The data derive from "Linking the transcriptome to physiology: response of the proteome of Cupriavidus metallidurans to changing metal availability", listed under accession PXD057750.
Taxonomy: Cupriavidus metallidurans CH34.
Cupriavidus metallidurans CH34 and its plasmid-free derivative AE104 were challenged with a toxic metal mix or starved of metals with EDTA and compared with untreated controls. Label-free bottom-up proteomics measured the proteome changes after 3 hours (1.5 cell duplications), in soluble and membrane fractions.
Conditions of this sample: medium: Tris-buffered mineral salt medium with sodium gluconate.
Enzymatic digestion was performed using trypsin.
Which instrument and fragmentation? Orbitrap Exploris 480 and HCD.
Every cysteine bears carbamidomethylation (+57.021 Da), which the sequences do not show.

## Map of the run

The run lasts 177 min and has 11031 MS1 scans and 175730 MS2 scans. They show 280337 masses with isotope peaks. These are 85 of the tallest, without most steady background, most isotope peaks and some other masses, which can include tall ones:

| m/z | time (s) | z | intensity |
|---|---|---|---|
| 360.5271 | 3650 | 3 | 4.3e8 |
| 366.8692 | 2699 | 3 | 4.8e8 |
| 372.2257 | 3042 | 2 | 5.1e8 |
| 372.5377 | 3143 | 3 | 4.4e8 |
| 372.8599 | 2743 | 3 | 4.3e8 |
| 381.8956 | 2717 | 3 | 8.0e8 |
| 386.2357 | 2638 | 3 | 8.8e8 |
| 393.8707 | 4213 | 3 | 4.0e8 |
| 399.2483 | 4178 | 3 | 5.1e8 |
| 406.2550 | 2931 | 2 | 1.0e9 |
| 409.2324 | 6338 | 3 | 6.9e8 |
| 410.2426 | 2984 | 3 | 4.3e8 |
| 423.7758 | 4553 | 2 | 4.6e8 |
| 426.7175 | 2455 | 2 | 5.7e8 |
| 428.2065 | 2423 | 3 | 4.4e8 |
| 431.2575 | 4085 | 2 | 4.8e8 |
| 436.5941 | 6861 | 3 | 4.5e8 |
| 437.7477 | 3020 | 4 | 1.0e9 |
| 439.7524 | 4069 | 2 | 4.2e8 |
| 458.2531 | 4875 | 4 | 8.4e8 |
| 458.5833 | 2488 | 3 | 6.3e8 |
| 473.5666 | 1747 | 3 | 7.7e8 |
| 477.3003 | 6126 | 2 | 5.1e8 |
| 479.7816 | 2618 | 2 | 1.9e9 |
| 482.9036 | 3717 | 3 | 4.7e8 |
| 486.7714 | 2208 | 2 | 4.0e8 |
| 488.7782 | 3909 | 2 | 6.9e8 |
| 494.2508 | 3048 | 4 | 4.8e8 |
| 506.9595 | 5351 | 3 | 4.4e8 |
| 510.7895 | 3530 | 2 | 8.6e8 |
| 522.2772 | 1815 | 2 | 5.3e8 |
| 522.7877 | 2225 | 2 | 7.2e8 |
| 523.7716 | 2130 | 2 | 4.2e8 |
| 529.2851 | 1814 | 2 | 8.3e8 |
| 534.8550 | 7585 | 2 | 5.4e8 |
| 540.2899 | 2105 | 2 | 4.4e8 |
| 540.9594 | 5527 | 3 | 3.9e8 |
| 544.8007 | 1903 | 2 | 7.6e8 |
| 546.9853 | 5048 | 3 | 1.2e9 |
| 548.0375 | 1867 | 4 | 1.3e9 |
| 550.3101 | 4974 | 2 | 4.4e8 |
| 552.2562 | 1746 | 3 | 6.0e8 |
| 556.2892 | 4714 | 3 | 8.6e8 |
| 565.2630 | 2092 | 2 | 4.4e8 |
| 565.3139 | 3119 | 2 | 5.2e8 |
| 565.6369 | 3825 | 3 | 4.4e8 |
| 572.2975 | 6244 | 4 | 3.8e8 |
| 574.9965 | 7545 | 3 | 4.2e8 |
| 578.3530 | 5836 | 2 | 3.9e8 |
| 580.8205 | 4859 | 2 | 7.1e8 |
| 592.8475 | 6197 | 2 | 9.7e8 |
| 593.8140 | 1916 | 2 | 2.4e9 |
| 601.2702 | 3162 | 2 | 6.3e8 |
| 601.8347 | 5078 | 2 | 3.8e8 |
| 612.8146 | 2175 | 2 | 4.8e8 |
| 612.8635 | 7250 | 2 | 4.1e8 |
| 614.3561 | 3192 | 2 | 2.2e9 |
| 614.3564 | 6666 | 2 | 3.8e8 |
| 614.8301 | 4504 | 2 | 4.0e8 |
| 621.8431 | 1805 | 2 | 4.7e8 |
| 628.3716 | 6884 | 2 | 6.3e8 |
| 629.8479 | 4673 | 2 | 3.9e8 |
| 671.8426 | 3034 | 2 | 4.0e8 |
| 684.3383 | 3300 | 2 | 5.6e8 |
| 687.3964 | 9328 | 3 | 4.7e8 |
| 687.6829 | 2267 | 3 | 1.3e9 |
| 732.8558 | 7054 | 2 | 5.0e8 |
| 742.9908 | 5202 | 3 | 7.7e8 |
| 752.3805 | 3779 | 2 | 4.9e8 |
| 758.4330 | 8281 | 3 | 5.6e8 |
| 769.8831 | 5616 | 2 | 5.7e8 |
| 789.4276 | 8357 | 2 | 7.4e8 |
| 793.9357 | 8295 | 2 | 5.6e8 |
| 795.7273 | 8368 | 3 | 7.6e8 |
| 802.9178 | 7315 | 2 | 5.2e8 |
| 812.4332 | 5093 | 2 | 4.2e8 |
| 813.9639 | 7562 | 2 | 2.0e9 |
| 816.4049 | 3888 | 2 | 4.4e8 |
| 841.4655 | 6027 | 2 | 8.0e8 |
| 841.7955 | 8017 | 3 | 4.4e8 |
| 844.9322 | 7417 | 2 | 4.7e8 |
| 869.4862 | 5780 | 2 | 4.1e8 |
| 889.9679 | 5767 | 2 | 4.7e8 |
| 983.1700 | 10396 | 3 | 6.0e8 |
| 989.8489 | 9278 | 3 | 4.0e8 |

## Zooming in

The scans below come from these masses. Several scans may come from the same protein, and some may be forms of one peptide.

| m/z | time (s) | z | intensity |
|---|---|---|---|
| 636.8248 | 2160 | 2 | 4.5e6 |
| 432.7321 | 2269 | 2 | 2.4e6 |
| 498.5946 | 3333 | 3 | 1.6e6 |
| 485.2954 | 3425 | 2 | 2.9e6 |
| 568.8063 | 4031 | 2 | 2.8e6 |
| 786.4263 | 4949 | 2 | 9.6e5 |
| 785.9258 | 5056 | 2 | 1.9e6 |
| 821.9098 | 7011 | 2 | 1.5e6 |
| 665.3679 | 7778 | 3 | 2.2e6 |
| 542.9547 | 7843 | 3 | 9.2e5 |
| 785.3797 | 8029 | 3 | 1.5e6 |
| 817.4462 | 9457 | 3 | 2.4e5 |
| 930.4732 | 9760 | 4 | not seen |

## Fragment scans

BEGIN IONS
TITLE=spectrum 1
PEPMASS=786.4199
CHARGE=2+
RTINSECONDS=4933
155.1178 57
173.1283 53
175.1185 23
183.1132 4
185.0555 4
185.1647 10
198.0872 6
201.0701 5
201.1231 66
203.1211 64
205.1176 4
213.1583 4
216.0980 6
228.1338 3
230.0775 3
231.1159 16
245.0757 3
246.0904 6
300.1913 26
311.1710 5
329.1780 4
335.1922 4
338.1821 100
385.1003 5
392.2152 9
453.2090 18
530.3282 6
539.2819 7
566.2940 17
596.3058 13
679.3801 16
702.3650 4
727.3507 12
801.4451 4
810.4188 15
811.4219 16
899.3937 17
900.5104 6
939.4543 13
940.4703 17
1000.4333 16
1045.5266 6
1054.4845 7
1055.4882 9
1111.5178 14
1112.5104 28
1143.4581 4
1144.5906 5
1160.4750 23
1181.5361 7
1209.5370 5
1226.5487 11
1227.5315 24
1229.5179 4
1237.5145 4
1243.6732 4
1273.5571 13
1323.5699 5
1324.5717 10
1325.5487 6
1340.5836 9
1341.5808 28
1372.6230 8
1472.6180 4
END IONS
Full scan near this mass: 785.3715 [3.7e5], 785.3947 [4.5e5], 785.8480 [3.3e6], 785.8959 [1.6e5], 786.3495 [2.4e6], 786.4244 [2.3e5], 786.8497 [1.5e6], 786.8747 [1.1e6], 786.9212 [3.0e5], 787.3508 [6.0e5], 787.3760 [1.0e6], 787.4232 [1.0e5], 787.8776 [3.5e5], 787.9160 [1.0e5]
Suggested sequence: LSGADEVVVGN[Deamidated]EIIR
Match confidence: 0.98
From: FAD-dependent pyridine nucleotide-disulphide oxidoreductase (Rmet_3554, Q1LHF0)
Peak labels: b2 (201.1231), a2 (173.1283), y1 (175.1185), y7-H2O++ (392.2152), y8 (900.5104), SGA internal (216.0980), y4 (530.3282), SGA-H2O internal (198.0872), b4-H2O (311.1710), y7 (801.4451), b2-H2O (183.1132), b4 (329.1780)

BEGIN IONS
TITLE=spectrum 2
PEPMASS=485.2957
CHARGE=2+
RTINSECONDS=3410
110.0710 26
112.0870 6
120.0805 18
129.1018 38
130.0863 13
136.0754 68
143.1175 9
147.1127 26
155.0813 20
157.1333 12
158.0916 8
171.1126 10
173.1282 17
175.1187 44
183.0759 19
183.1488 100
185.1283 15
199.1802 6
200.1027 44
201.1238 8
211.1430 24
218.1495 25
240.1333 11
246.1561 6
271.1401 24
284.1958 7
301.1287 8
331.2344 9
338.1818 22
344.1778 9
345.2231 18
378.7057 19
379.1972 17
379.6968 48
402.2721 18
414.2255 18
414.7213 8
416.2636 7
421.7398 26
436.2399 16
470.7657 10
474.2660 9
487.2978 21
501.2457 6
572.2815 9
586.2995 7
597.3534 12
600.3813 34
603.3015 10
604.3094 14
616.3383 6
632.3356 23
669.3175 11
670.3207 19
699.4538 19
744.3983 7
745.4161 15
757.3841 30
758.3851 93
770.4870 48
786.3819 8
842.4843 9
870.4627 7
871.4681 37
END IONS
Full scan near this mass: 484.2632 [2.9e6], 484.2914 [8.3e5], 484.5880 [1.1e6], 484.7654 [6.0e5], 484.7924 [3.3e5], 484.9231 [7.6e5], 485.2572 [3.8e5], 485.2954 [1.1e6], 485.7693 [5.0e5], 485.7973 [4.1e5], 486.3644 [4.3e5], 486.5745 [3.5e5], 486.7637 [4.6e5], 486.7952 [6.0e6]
Suggested sequence: AQAVLAAIGR
Match confidence: 0.99
From: FAD-dependent pyridine nucleotide-disulphide oxidoreductase (Rmet_3554, Q1LHF0)
Peak labels: y8 (770.4870), y1 (175.1187), b2 (200.1027), y6 (600.3813), b3 (271.1401), y5 (487.2978), b2-NH3 (183.0759), y7 (699.4538), y3 (345.2231), y1-NH3 (158.0916), y4 (416.2636), AVL internal (284.1958), imm R-NH3 (112.0870)

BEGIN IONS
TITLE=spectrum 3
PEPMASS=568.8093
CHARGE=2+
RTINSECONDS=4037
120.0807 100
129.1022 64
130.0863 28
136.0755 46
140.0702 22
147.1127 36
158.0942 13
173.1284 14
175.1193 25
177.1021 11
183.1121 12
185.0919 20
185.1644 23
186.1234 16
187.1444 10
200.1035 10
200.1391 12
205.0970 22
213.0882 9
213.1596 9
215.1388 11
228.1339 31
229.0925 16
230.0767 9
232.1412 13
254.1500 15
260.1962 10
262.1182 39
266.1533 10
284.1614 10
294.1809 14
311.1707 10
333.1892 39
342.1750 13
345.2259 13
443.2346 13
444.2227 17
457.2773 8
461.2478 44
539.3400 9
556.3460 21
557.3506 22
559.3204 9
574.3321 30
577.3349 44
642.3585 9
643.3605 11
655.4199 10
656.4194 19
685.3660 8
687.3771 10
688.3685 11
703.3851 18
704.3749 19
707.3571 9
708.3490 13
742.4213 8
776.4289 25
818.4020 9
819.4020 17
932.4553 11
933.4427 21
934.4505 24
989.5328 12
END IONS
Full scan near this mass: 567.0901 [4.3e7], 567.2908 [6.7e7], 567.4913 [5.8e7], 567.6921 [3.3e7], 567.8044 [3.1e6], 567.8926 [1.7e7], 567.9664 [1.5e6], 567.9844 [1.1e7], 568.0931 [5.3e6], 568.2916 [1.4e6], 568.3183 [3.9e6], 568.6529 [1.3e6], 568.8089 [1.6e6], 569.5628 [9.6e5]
Suggested sequence: FGGVAQPSVFK
Match confidence: 0.99
From: FAD-dependent pyridine nucleotide-disulphide oxidoreductase (Rmet_3554, Q1LHF0)
Peak labels: imm F (120.0807), y1-H2O (129.1022), y5 (577.3349), b3 (262.1182), y1 (147.1127), GVA internal (228.1339), y1-NH3 (130.0863), y7 (776.4289), b2 (205.0970), y2 (294.1809), y10 (989.5328), a2 (177.1021), y6-NH3 (688.3685), PSV internal (284.1614), y6-H2O (687.3771), y5-H2O (559.3204)

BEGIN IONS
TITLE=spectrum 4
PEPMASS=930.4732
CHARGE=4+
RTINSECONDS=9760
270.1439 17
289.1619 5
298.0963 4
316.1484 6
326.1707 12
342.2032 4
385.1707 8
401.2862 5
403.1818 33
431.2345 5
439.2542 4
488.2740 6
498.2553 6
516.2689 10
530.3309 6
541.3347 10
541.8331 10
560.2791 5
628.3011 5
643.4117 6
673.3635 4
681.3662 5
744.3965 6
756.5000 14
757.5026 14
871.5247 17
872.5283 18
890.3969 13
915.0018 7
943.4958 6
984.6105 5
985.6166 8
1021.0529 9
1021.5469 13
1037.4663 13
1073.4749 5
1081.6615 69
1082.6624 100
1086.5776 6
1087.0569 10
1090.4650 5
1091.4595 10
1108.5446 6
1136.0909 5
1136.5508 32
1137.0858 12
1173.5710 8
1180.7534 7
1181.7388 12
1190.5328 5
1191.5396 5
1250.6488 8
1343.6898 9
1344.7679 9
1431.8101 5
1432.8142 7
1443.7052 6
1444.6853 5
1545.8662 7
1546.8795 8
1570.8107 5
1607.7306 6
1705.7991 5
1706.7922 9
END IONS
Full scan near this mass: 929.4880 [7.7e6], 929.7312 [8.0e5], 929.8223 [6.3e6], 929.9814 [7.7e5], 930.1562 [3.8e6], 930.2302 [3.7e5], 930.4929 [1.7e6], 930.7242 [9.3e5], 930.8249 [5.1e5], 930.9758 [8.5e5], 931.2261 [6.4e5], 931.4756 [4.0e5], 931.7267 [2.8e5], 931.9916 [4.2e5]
Suggested sequence: RGDIADFDFVPTAVFSEPAIGAVGLTEAQAIEAAGGR
Match confidence: 0.90
From: FAD-dependent pyridine nucleotide-disulphide oxidoreductase (Rmet_3554, Q1LHF0)
Peak labels: b10 (1136.5508), b9 (1037.4663), b8 (890.3969), y14 (1343.6898), y12 (1173.5710), y10 (943.4958), a10 (1108.5446), y8 (744.3965), y17 (1570.8107), y5 (431.2345), y6 (560.2791), b6 (628.3011), y3 (289.1619), y7 (673.3635)
Probable co-eluting peptide: SSIDIVSLECHNSYVPIDLIELIR (3+, m/z 929.15): y3 (401.2862), b4 (403.1818), b5 (516.2689), y4 (530.3309), y5 (643.4117), y6 (756.5000), y7 (871.5247), y8 (984.6105), y9 (1081.6615)

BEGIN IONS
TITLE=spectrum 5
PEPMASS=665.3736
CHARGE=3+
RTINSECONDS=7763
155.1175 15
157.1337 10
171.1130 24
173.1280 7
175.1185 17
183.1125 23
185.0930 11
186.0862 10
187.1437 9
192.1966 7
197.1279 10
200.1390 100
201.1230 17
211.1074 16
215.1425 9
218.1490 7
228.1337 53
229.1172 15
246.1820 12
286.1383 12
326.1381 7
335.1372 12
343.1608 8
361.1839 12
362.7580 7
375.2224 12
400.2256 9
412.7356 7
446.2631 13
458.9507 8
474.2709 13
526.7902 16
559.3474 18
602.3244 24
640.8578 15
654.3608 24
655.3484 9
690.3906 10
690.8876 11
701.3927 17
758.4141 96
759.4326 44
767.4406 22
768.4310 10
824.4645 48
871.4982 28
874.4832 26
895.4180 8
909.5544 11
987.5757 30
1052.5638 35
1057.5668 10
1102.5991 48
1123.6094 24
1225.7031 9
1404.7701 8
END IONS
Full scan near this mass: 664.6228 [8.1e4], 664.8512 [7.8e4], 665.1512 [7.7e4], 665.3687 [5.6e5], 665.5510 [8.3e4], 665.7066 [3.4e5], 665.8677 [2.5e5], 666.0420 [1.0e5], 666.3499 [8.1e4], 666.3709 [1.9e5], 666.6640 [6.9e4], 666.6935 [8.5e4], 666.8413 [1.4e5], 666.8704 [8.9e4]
Suggested sequence: RPSIAELGLDALGVQLGER
Match confidence: 0.99
From: FAD-dependent pyridine nucleotide-disulphide oxidoreductase (Rmet_3554, Q1LHF0)
Peak labels: y7 (758.4141), b8 (824.4645), b10 (1052.5638), y8 (871.4982), y5 (602.3244), b6 (654.3608), b11 (1123.6094), b7 (767.4406), y1 (175.1185), y6 (701.3927), b10++ (526.7902), y4 (474.2709), GLD internal (286.1383), b7-H2O++ (375.2224), y3 (361.1839), y10 (1057.5668), b8++ (412.7356)

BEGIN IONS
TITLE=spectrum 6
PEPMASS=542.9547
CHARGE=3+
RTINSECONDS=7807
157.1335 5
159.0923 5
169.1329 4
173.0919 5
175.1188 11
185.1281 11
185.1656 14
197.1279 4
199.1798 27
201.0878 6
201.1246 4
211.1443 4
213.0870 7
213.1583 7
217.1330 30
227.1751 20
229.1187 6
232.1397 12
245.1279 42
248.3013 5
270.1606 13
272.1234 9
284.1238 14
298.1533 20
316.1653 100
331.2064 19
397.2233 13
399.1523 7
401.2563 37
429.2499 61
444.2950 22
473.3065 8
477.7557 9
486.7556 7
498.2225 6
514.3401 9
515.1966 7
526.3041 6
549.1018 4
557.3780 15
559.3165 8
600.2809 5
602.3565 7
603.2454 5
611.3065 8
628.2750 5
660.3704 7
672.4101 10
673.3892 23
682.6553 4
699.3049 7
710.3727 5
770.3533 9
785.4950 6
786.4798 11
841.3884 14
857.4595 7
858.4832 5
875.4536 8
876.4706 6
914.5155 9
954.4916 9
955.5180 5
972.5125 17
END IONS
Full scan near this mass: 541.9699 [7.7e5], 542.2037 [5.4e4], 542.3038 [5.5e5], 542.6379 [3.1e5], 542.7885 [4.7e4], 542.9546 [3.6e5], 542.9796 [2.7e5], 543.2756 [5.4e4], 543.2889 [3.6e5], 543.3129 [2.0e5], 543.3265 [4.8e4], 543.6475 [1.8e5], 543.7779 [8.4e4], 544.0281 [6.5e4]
Suggested sequence: FDHDIAAALAEALAAK
Match confidence: 0.99
From: FAD-dependent pyridine nucleotide-disulphide oxidoreductase (Rmet_3554, Q1LHF0)
Peak labels: y9++ (429.2499), y7 (673.3892), b8 (841.3884), y8 (786.4798), b7 (770.3533), y5 (473.3065), y6 (602.3565), b6 (699.3049), b4 (515.1966), b5 (628.2750), a5 (600.2809), y2-NH3 (201.1246)

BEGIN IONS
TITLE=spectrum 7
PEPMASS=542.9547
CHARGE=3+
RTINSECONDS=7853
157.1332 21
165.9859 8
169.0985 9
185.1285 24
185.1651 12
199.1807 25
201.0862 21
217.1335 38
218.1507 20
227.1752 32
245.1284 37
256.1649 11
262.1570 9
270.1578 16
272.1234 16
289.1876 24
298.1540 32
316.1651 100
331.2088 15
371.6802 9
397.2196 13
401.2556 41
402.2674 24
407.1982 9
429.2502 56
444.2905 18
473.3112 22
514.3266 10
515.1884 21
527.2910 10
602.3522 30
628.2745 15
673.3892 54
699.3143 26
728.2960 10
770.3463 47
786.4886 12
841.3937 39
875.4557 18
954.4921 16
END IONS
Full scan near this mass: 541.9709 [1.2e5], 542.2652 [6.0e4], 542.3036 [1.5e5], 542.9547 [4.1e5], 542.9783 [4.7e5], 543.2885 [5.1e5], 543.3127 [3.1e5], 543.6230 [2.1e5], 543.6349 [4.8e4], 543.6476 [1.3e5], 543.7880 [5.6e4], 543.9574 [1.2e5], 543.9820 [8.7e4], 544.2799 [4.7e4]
The same precursor as scan 6. Shared peaks include scan 6's b4, b5, b6, b7, b8, y5, y6 and y7.
Suggested sequence: FDHDIAAALAEALAAK
Match confidence: 0.99
From: FAD-dependent pyridine nucleotide-disulphide oxidoreductase (Rmet_3554, Q1LHF0)
Peak labels: y7 (673.3892), b7 (770.3463), b8 (841.3937), y6 (602.3522), b6 (699.3143), y3 (289.1876), y4 (402.2674), y5 (473.3112), b4 (515.1884), y2 (218.1507), AEA internal (272.1234), b5 (628.2745), IAA internal (256.1649)

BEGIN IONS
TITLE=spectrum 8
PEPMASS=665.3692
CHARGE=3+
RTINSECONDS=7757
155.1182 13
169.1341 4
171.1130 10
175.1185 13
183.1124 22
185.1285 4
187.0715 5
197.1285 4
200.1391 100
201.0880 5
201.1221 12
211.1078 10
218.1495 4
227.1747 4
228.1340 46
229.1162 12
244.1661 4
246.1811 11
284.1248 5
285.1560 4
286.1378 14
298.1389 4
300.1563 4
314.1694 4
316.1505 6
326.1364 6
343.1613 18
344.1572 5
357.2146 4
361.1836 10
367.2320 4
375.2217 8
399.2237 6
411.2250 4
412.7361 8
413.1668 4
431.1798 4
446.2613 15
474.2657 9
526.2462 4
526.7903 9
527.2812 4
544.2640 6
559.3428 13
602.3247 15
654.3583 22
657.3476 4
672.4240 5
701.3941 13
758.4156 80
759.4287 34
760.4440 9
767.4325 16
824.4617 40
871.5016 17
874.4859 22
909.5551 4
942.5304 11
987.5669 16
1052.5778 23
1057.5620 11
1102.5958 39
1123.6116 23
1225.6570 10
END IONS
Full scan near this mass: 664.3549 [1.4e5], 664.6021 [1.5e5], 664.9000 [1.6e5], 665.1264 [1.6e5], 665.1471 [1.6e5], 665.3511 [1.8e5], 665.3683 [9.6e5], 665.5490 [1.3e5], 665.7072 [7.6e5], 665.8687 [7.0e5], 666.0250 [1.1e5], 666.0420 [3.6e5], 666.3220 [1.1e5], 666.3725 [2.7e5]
Same precursor as scan 5 and at about the same time. The peaks in common include that scan's y1, y3, y4, y5, y6, y7, y8 and y10.
Suggested sequence: RPSIAELGLDALGVQLGER
Match confidence: 0.90
From: FAD-dependent pyridine nucleotide-disulphide oxidoreductase (Rmet_3554, Q1LHF0)
Peak labels: y7 (758.4156), b8 (824.4617), b11 (1123.6116), b10 (1052.5778), b6 (654.3583), y8 (871.5016), b7 (767.4325), y5 (602.3247), GLD internal (286.1378), y6 (701.3941), y1 (175.1185), y9 (942.5304), y10 (1057.5620), y3 (361.1836), y4 (474.2657), b10++ (526.7903), b8++ (412.7361), b7-H2O++ (375.2217), LGLD internal (399.2237), y3-NH3 (344.1572), GVQ internal (285.1560), IAE internal (314.1694), ELG internal (300.1563)

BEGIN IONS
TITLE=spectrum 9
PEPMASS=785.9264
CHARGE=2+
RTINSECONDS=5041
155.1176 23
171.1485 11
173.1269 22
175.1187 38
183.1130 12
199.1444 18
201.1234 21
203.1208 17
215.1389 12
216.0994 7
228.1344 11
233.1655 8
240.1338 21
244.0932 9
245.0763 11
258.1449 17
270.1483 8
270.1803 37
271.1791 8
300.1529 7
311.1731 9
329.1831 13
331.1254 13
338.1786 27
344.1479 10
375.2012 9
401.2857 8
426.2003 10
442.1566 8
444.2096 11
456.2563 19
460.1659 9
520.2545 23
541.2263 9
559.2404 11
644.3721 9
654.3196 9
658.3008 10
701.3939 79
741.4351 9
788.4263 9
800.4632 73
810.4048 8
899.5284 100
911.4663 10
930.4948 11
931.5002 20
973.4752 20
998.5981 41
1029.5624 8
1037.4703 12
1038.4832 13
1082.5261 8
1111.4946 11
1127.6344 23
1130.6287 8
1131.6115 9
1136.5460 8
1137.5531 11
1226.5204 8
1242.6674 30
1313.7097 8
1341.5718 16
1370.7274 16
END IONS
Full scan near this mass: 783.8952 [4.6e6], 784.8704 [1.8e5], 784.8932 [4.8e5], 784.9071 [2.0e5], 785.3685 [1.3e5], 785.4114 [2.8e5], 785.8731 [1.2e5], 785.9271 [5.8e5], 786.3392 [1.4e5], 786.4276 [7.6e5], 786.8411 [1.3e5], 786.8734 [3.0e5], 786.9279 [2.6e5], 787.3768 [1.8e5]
Compared with scan 1, this peptide measures about 0.99 Da lighter. Recurring here: that scan's b2, b4 and y1. Shifted by that mass: that scan's y7 to 800.4632, y8 to 899.5284.
Suggested sequence: LSGADEVVVGNEIIR
Match confidence: 0.99
From: FAD-dependent pyridine nucleotide-disulphide oxidoreductase (Rmet_3554, Q1LHF0)
Peak labels: y8 (899.5284), y6 (701.3939), y7 (800.4632), y9 (998.5981), y1 (175.1187), y11 (1242.6674), y10 (1127.6344), a2 (173.1269), b2 (201.1234), b3-H2O (240.1338), VV internal (199.1444), b3 (258.1449), y13 (1370.7274), SGAD internal (331.1254), b4 (329.1831), b2-H2O (183.1130), VV-CO internal (171.1485), DE internal (245.0763), b5 (444.2096), b5-H2O (426.2003), DEV internal (344.1479), b4-H2O (311.1731), NE internal (244.0932), y5 (644.3721), y12 (1313.7097), y2-NH3 (271.1791), y3 (401.2857), SGA internal (216.0994)

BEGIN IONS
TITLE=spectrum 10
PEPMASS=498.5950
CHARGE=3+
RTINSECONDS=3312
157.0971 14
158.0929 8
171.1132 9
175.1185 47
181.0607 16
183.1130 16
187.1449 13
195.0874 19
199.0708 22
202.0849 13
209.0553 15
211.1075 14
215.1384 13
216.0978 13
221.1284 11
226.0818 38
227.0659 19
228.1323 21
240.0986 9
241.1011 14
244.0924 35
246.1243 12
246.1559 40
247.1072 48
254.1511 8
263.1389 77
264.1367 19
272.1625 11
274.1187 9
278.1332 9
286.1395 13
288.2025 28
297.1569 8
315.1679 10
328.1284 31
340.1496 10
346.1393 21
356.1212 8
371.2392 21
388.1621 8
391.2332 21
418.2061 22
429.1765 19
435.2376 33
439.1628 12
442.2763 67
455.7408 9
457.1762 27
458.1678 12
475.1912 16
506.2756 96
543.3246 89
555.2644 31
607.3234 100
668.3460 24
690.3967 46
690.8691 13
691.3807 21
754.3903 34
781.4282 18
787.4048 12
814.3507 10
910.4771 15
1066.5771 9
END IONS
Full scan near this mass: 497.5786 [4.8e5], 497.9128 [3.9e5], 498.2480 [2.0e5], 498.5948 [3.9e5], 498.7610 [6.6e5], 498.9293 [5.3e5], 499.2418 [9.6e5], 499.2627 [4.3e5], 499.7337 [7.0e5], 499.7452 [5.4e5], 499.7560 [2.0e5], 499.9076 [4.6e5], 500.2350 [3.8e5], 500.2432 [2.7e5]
Suggested sequence: LNEAGVEILHGDAR
Match confidence: 0.99
From: FAD-dependent pyridine nucleotide-disulphide oxidoreductase (Rmet_3554, Q1LHF0)
Peak labels: y1 (175.1185), y2 (246.1559), y5 (555.2644), y6 (668.3460), y4 (418.2061), b2 (228.1323), y7 (781.4282), y8 (910.4771), b2-NH3 (211.1075), b3-NH3 (340.1496), y5++ (278.1332), y8++ (455.7408), y10 (1066.5771), y1-NH3 (158.0929)
Probable co-eluting peptide: ENFTAM[Oxidation]LR (2+, m/z 499.24): b2 (244.0924), y2 (288.2025), y3 (435.2376), y4 (506.2756), y5 (607.3234), y6 (754.3903)

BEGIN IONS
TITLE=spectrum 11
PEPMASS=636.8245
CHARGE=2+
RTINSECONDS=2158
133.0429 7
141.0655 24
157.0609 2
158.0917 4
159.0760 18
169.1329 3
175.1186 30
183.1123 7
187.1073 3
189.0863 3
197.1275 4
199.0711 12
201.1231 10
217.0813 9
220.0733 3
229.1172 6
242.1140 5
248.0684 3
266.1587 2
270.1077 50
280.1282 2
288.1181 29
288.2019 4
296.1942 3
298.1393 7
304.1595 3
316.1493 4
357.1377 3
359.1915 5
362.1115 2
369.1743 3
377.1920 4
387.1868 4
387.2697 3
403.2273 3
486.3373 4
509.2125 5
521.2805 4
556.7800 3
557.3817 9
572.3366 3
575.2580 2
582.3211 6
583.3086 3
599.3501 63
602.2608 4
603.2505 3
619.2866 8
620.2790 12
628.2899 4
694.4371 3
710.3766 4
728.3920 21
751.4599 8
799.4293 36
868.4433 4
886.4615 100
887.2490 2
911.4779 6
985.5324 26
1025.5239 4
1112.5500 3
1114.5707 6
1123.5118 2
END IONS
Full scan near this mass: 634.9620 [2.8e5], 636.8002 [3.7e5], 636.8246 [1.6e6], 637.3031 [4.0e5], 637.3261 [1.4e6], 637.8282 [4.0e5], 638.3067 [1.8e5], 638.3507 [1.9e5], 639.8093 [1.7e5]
Suggested sequence: ASEVSAEPVVER
Match confidence: 0.99
From: FAD-dependent pyridine nucleotide-disulphide oxidoreductase (Rmet_3554, Q1LHF0)
Peak labels: y8 (886.4615), y5 (599.3501), b3-H2O (270.1077), y7 (799.4293), y1 (175.1186), b3 (288.1181), y9 (985.5324), b2-H2O (141.0655), y6 (728.3920), b2 (159.0760), SE-H2O internal (199.0711), EV-CO internal (201.1231), SE internal (217.0813), AEP internal (298.1393), EV internal (229.1172), y5-NH3 (582.3211), y10 (1114.5707), a4 (359.1915), y1-NH3 (158.0917), y6-H2O (710.3766), SEV internal (316.1493), PV internal (197.1275), y8-H2O (868.4433), b4 (387.1868), y2 (304.1595), y3 (403.2273), VS internal (187.1073), b4-H2O (369.1743), SE-CO internal (189.0863), PV-CO internal (169.1329), PVV internal (296.1942), AEP-H2O internal (280.1282)

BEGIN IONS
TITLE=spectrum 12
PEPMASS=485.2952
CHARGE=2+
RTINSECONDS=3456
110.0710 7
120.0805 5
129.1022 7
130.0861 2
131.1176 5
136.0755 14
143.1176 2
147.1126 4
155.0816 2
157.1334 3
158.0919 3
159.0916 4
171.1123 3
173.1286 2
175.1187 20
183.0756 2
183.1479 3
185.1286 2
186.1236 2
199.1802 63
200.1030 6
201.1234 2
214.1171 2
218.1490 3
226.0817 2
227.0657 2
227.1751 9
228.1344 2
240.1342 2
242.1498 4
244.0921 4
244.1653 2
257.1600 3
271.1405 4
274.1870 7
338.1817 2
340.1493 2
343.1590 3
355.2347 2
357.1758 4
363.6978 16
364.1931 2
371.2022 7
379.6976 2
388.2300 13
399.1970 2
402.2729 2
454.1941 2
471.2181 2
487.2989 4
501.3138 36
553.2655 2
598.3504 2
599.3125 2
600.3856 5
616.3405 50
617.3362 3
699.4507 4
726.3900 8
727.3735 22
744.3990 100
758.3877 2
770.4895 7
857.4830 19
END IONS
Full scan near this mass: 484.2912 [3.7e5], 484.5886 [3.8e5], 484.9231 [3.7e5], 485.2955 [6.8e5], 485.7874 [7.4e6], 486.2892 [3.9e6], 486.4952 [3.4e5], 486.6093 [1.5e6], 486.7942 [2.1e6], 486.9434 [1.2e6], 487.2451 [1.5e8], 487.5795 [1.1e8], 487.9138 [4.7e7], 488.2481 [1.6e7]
The same precursor as scan 2. Recurring here: that scan's b2, b3, y1, y5, y6, y7 and y8.
Suggested sequence: AQAVLAAIGR
Match confidence: 0.90
From: FAD-dependent pyridine nucleotide-disulphide oxidoreductase (Rmet_3554, Q1LHF0)
Peak labels: y1 (175.1187), y8 (770.4895), b2 (200.1030), y6 (600.3856), y5 (487.2989), y7 (699.4507), b3 (271.1405), y1-NH3 (158.0919), b2-NH3 (183.0756)
Probable co-eluting peptide: LLQDLNVR (2+, m/z 485.79): b2 (227.1751), y2 (274.1870), b3 (355.2347), y3 (388.2300), y4 (501.3138), y5 (616.3405), y6 (744.3990), y7 (857.4830)

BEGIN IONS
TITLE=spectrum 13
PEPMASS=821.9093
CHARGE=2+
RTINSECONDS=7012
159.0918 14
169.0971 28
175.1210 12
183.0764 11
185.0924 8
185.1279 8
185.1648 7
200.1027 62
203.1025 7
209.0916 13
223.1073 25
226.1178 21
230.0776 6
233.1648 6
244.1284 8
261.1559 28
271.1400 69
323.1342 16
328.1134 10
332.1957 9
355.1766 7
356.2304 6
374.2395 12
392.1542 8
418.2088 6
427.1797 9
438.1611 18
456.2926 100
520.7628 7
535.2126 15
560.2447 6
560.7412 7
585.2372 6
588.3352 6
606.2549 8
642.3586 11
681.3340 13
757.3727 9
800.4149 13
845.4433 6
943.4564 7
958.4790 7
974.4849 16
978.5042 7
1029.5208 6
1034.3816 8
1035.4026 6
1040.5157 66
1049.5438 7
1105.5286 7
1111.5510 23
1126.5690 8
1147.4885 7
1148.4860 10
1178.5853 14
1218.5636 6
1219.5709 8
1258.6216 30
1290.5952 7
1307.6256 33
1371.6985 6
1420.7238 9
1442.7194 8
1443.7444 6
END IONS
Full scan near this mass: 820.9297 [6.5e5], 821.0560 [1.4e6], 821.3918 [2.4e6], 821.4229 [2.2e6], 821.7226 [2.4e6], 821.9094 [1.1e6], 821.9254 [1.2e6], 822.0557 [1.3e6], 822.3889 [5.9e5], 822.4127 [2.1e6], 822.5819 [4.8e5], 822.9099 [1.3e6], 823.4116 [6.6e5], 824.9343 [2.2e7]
Suggested sequence: TTMPLHPTVAEELFG
Match confidence: 0.90
From: FAD-dependent pyridine nucleotide-disulphide oxidoreductase (Rmet_3554, Q1LHF0)
Peak labels: b12 (1307.6256), y2 (223.1073), b11 (1178.5853), b6 (681.3340), b13 (1420.7238), b2-H2O (185.0924), b10 (1049.5438), b9 (978.5042), b2 (203.1025)

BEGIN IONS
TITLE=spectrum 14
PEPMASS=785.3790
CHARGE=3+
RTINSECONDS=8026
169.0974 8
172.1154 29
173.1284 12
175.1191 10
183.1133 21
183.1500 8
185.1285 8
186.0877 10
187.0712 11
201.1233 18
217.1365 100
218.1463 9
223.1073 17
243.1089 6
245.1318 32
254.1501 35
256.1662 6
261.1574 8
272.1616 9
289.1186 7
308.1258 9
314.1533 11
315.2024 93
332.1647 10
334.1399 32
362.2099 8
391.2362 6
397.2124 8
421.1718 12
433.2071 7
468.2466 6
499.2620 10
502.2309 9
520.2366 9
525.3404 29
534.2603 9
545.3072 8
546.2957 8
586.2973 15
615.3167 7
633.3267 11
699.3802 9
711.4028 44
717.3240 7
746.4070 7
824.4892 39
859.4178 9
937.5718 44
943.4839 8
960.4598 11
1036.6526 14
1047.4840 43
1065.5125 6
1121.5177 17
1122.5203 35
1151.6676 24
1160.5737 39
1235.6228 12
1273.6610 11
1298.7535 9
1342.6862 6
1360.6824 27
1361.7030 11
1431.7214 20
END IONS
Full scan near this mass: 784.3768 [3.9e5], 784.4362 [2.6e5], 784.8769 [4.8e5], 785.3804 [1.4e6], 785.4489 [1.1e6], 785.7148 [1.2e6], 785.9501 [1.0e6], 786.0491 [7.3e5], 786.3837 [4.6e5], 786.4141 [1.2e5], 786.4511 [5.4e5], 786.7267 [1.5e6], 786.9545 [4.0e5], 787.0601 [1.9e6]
Suggested sequence: MLSYGANWASILSTCLSHTGGK
Match confidence: 0.99
From: FAD-dependent pyridine nucleotide-disulphide oxidoreductase (Rmet_3554, Q1LHF0)
Peak labels: a2 (217.1365), y10 (1047.4840), y11 (1160.5737), b2 (245.1318), y13 (1360.6824), y14 (1431.7214), y6 (586.2973), y12 (1273.6610), y9 (960.4598), b3-H2O (314.1533), y5 (499.2620), b3 (332.1647), y7 (699.3802), y8 (859.4178), SYG internal (308.1258), y3 (261.1574), y4 (362.2099), y13-H2O (1342.6862), GAN internal (243.1089)
Probable co-eluting peptide: LSAFDVILGEPIPAK (2+, m/z 785.45): b2 (201.1233), b3 (272.1616), y3 (315.2024), y5 (525.3404), b5 (534.2603), b6 (633.3267), y7 (711.4028), b7 (746.4070), y8 (824.4892), y9 (937.5718), y11 (1151.6676)

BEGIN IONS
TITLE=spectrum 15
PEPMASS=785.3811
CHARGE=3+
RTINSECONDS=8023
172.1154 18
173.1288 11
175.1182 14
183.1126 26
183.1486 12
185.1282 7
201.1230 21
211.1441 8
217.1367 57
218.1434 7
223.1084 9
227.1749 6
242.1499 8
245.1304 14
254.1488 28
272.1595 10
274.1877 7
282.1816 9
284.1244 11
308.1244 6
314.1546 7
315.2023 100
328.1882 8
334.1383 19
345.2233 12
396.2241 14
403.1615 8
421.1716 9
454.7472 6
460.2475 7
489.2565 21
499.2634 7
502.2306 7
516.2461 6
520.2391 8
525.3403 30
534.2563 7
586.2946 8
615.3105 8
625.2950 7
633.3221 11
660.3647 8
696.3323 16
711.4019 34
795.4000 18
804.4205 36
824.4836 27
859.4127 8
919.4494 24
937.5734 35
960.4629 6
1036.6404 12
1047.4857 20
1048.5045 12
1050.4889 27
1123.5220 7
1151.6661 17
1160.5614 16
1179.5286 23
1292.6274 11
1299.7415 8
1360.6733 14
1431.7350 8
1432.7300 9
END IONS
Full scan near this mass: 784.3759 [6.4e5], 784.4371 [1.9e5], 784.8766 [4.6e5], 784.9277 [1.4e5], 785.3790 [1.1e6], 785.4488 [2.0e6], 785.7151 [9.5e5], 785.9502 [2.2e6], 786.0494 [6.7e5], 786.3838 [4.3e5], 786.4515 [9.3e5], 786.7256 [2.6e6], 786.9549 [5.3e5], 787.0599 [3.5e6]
Same precursor as scan 14 and at about the same time. Shared peaks include scan 14's y5, y6, y8, y9, y10, y11, y13 and y14.
Suggested sequence: MLSYGANWASILSTCLSHTGGK
Match confidence: 0.90
From: FAD-dependent pyridine nucleotide-disulphide oxidoreductase (Rmet_3554, Q1LHF0)
Peak labels: a2 (217.1367), y10 (1047.4857), y11 (1160.5614), b2 (245.1304), y13 (1360.6733), y14 M+1 (1432.7300), y6 (586.2946), y14 (1431.7350), y8 (859.4127), b3-H2O (314.1546), y5 (499.2634), y9 (960.4629)
Probable co-eluting peptide: LSAFDVILGEPIPAK (2+, m/z 785.45): b2 (201.1230), b3 (272.1595), y3 (315.2023), y5 (525.3403), b5 (534.2563), b6 (633.3221), y7 (711.4019), y8 (824.4836), y9 (937.5734), y10 (1036.6404), y11 (1151.6661)

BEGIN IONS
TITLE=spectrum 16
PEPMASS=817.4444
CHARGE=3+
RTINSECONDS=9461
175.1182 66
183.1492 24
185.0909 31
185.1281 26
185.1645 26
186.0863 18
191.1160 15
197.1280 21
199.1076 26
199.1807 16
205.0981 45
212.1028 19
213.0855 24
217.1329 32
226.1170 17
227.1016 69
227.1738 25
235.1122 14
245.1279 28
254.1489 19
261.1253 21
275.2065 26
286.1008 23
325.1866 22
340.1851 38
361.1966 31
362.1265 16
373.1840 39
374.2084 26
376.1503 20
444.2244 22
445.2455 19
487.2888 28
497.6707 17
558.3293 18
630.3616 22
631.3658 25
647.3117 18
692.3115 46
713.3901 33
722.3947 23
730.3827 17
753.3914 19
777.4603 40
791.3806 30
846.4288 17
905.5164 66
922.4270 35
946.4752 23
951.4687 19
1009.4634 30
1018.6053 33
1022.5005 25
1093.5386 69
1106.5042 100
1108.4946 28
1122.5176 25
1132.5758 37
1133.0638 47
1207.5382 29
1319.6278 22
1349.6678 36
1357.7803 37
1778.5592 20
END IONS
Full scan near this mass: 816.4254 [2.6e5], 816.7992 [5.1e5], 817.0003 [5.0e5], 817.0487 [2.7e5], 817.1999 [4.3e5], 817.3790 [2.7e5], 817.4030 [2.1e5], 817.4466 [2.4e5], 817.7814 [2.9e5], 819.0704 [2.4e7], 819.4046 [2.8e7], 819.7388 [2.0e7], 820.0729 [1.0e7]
Suggested sequence: VLGAHLMDNAAPEIIQTFAVALR
Match confidence: 0.90
From: FAD-dependent pyridine nucleotide-disulphide oxidoreductase (Rmet_3554, Q1LHF0)
Peak labels: b11 (1093.5386), y8 (905.5164), y1 (175.1182), y7 (777.4603), PEI internal (340.1851), y12 (1357.7803), y9 (1018.6053), a2 (185.1645), b10 (1022.5005), b7 (722.3947), b13 (1319.6278), b9 (951.4687)
Probable co-eluting peptide: ILM[Oxidation]LAGDFAEDYETMVPFQALQMVGHTVHAVCPDKK (5+, m/z 816.40): b2 (227.1738), y2 (275.2065), b3 (374.2084), y4 (487.2888), b5 (558.3293), y5 (647.3117)

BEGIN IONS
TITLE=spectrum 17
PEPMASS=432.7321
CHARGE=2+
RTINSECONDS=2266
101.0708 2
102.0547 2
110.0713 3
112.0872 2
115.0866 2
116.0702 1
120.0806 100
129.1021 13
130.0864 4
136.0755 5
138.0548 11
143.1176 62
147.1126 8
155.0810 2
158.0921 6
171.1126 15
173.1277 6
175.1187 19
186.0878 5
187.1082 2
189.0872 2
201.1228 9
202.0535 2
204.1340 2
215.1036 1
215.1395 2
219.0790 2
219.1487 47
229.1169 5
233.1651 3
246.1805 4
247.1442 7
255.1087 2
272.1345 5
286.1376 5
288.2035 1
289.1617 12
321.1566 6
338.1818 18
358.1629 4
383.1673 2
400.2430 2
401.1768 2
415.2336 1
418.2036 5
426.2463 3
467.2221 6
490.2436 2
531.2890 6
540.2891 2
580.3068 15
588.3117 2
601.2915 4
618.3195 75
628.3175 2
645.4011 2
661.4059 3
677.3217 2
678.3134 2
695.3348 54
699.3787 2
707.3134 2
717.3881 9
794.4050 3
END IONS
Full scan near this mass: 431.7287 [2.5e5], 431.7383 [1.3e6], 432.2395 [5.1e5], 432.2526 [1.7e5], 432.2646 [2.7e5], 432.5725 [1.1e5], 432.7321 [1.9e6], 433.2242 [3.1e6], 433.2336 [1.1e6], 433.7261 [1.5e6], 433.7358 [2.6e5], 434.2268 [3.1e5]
Suggested sequence: FVSLENR
Match confidence: 0.99
From: FAD-dependent pyridine nucleotide-disulphide oxidoreductase (Rmet_3554, Q1LHF0)
Peak labels: imm F (120.0806), y5 (618.3195), a2 (219.1487), y1 (175.1187), y2 (289.1617), y6 (717.3881), SL internal (201.1228), b2 (247.1442), y4 (531.2890), y1-NH3 (158.0921), SL-CO internal (173.1277), y3 (418.2036), y2-NH3 (272.1345), y5-NH3 (601.2915), imm R-NH3 (112.0872), y6-H2O (699.3787), imm E (102.0547), VS internal (187.1082), y3-NH3 (401.1768)
Probable co-eluting peptide: AVDLEYR (2+, m/z 433.22): b2 (171.1126), b3 (286.1376), y2 (338.1818), y3 (467.2221), y4 (580.3068), y5 (695.3348), y6 (794.4050)

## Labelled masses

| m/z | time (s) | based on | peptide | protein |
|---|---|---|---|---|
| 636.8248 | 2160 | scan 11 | ASEVSAEPVVER | FAD-dependent pyridine nucleotide-disulphide oxidoreductase (Q1LHF0) |
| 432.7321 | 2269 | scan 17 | FVSLENR | FAD-dependent pyridine nucleotide-disulphide oxidoreductase (Q1LHF0) |
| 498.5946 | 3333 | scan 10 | LNEAGVEILHGDAR | FAD-dependent pyridine nucleotide-disulphide oxidoreductase (Q1LHF0) |
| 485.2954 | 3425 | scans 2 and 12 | AQAVLAAIGR | FAD-dependent pyridine nucleotide-disulphide oxidoreductase (Q1LHF0) |
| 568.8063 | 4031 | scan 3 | FGGVAQPSVFK | FAD-dependent pyridine nucleotide-disulphide oxidoreductase (Q1LHF0) |
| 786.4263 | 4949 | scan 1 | LSGADEVVVGN[Deamidated]EIIR | FAD-dependent pyridine nucleotide-disulphide oxidoreductase (Q1LHF0) |
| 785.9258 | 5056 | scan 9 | LSGADEVVVGNEIIR | FAD-dependent pyridine nucleotide-disulphide oxidoreductase (Q1LHF0) |
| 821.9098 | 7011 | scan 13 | TTMPLHPTVAEELFG | FAD-dependent pyridine nucleotide-disulphide oxidoreductase (Q1LHF0) |
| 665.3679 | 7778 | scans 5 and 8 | RPSIAELGLDALGVQLGER | FAD-dependent pyridine nucleotide-disulphide oxidoreductase (Q1LHF0) |
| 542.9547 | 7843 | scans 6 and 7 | FDHDIAAALAEALAAK | FAD-dependent pyridine nucleotide-disulphide oxidoreductase (Q1LHF0) |
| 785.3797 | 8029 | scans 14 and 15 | MLSYGANWASILSTCLSHTGGK | FAD-dependent pyridine nucleotide-disulphide oxidoreductase (Q1LHF0) |
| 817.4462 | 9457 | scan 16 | VLGAHLMDNAAPEIIQTFAVALR | FAD-dependent pyridine nucleotide-disulphide oxidoreductase (Q1LHF0) |
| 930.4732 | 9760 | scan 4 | RGDIADFDFVPTAVFSEPAIGAVGLTEAQAIEAAGGR | FAD-dependent pyridine nucleotide-disulphide oxidoreductase (Q1LHF0) |

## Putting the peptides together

- Scans 1, 2, 3, 4, 5, 6, 7, 8, 9, 10, 11, 12, 13, 14, 15, 16 and 17: 12 peptides of FAD-dependent pyridine nucleotide-disulphide oxidoreductase (Rmet_3554, Q1LHF0). These scans cover residues 22-33, 95-116, 141-169, 244-259, 297-325, 373-409, 420-437, 447-469 and 479-493 of its 493 residues.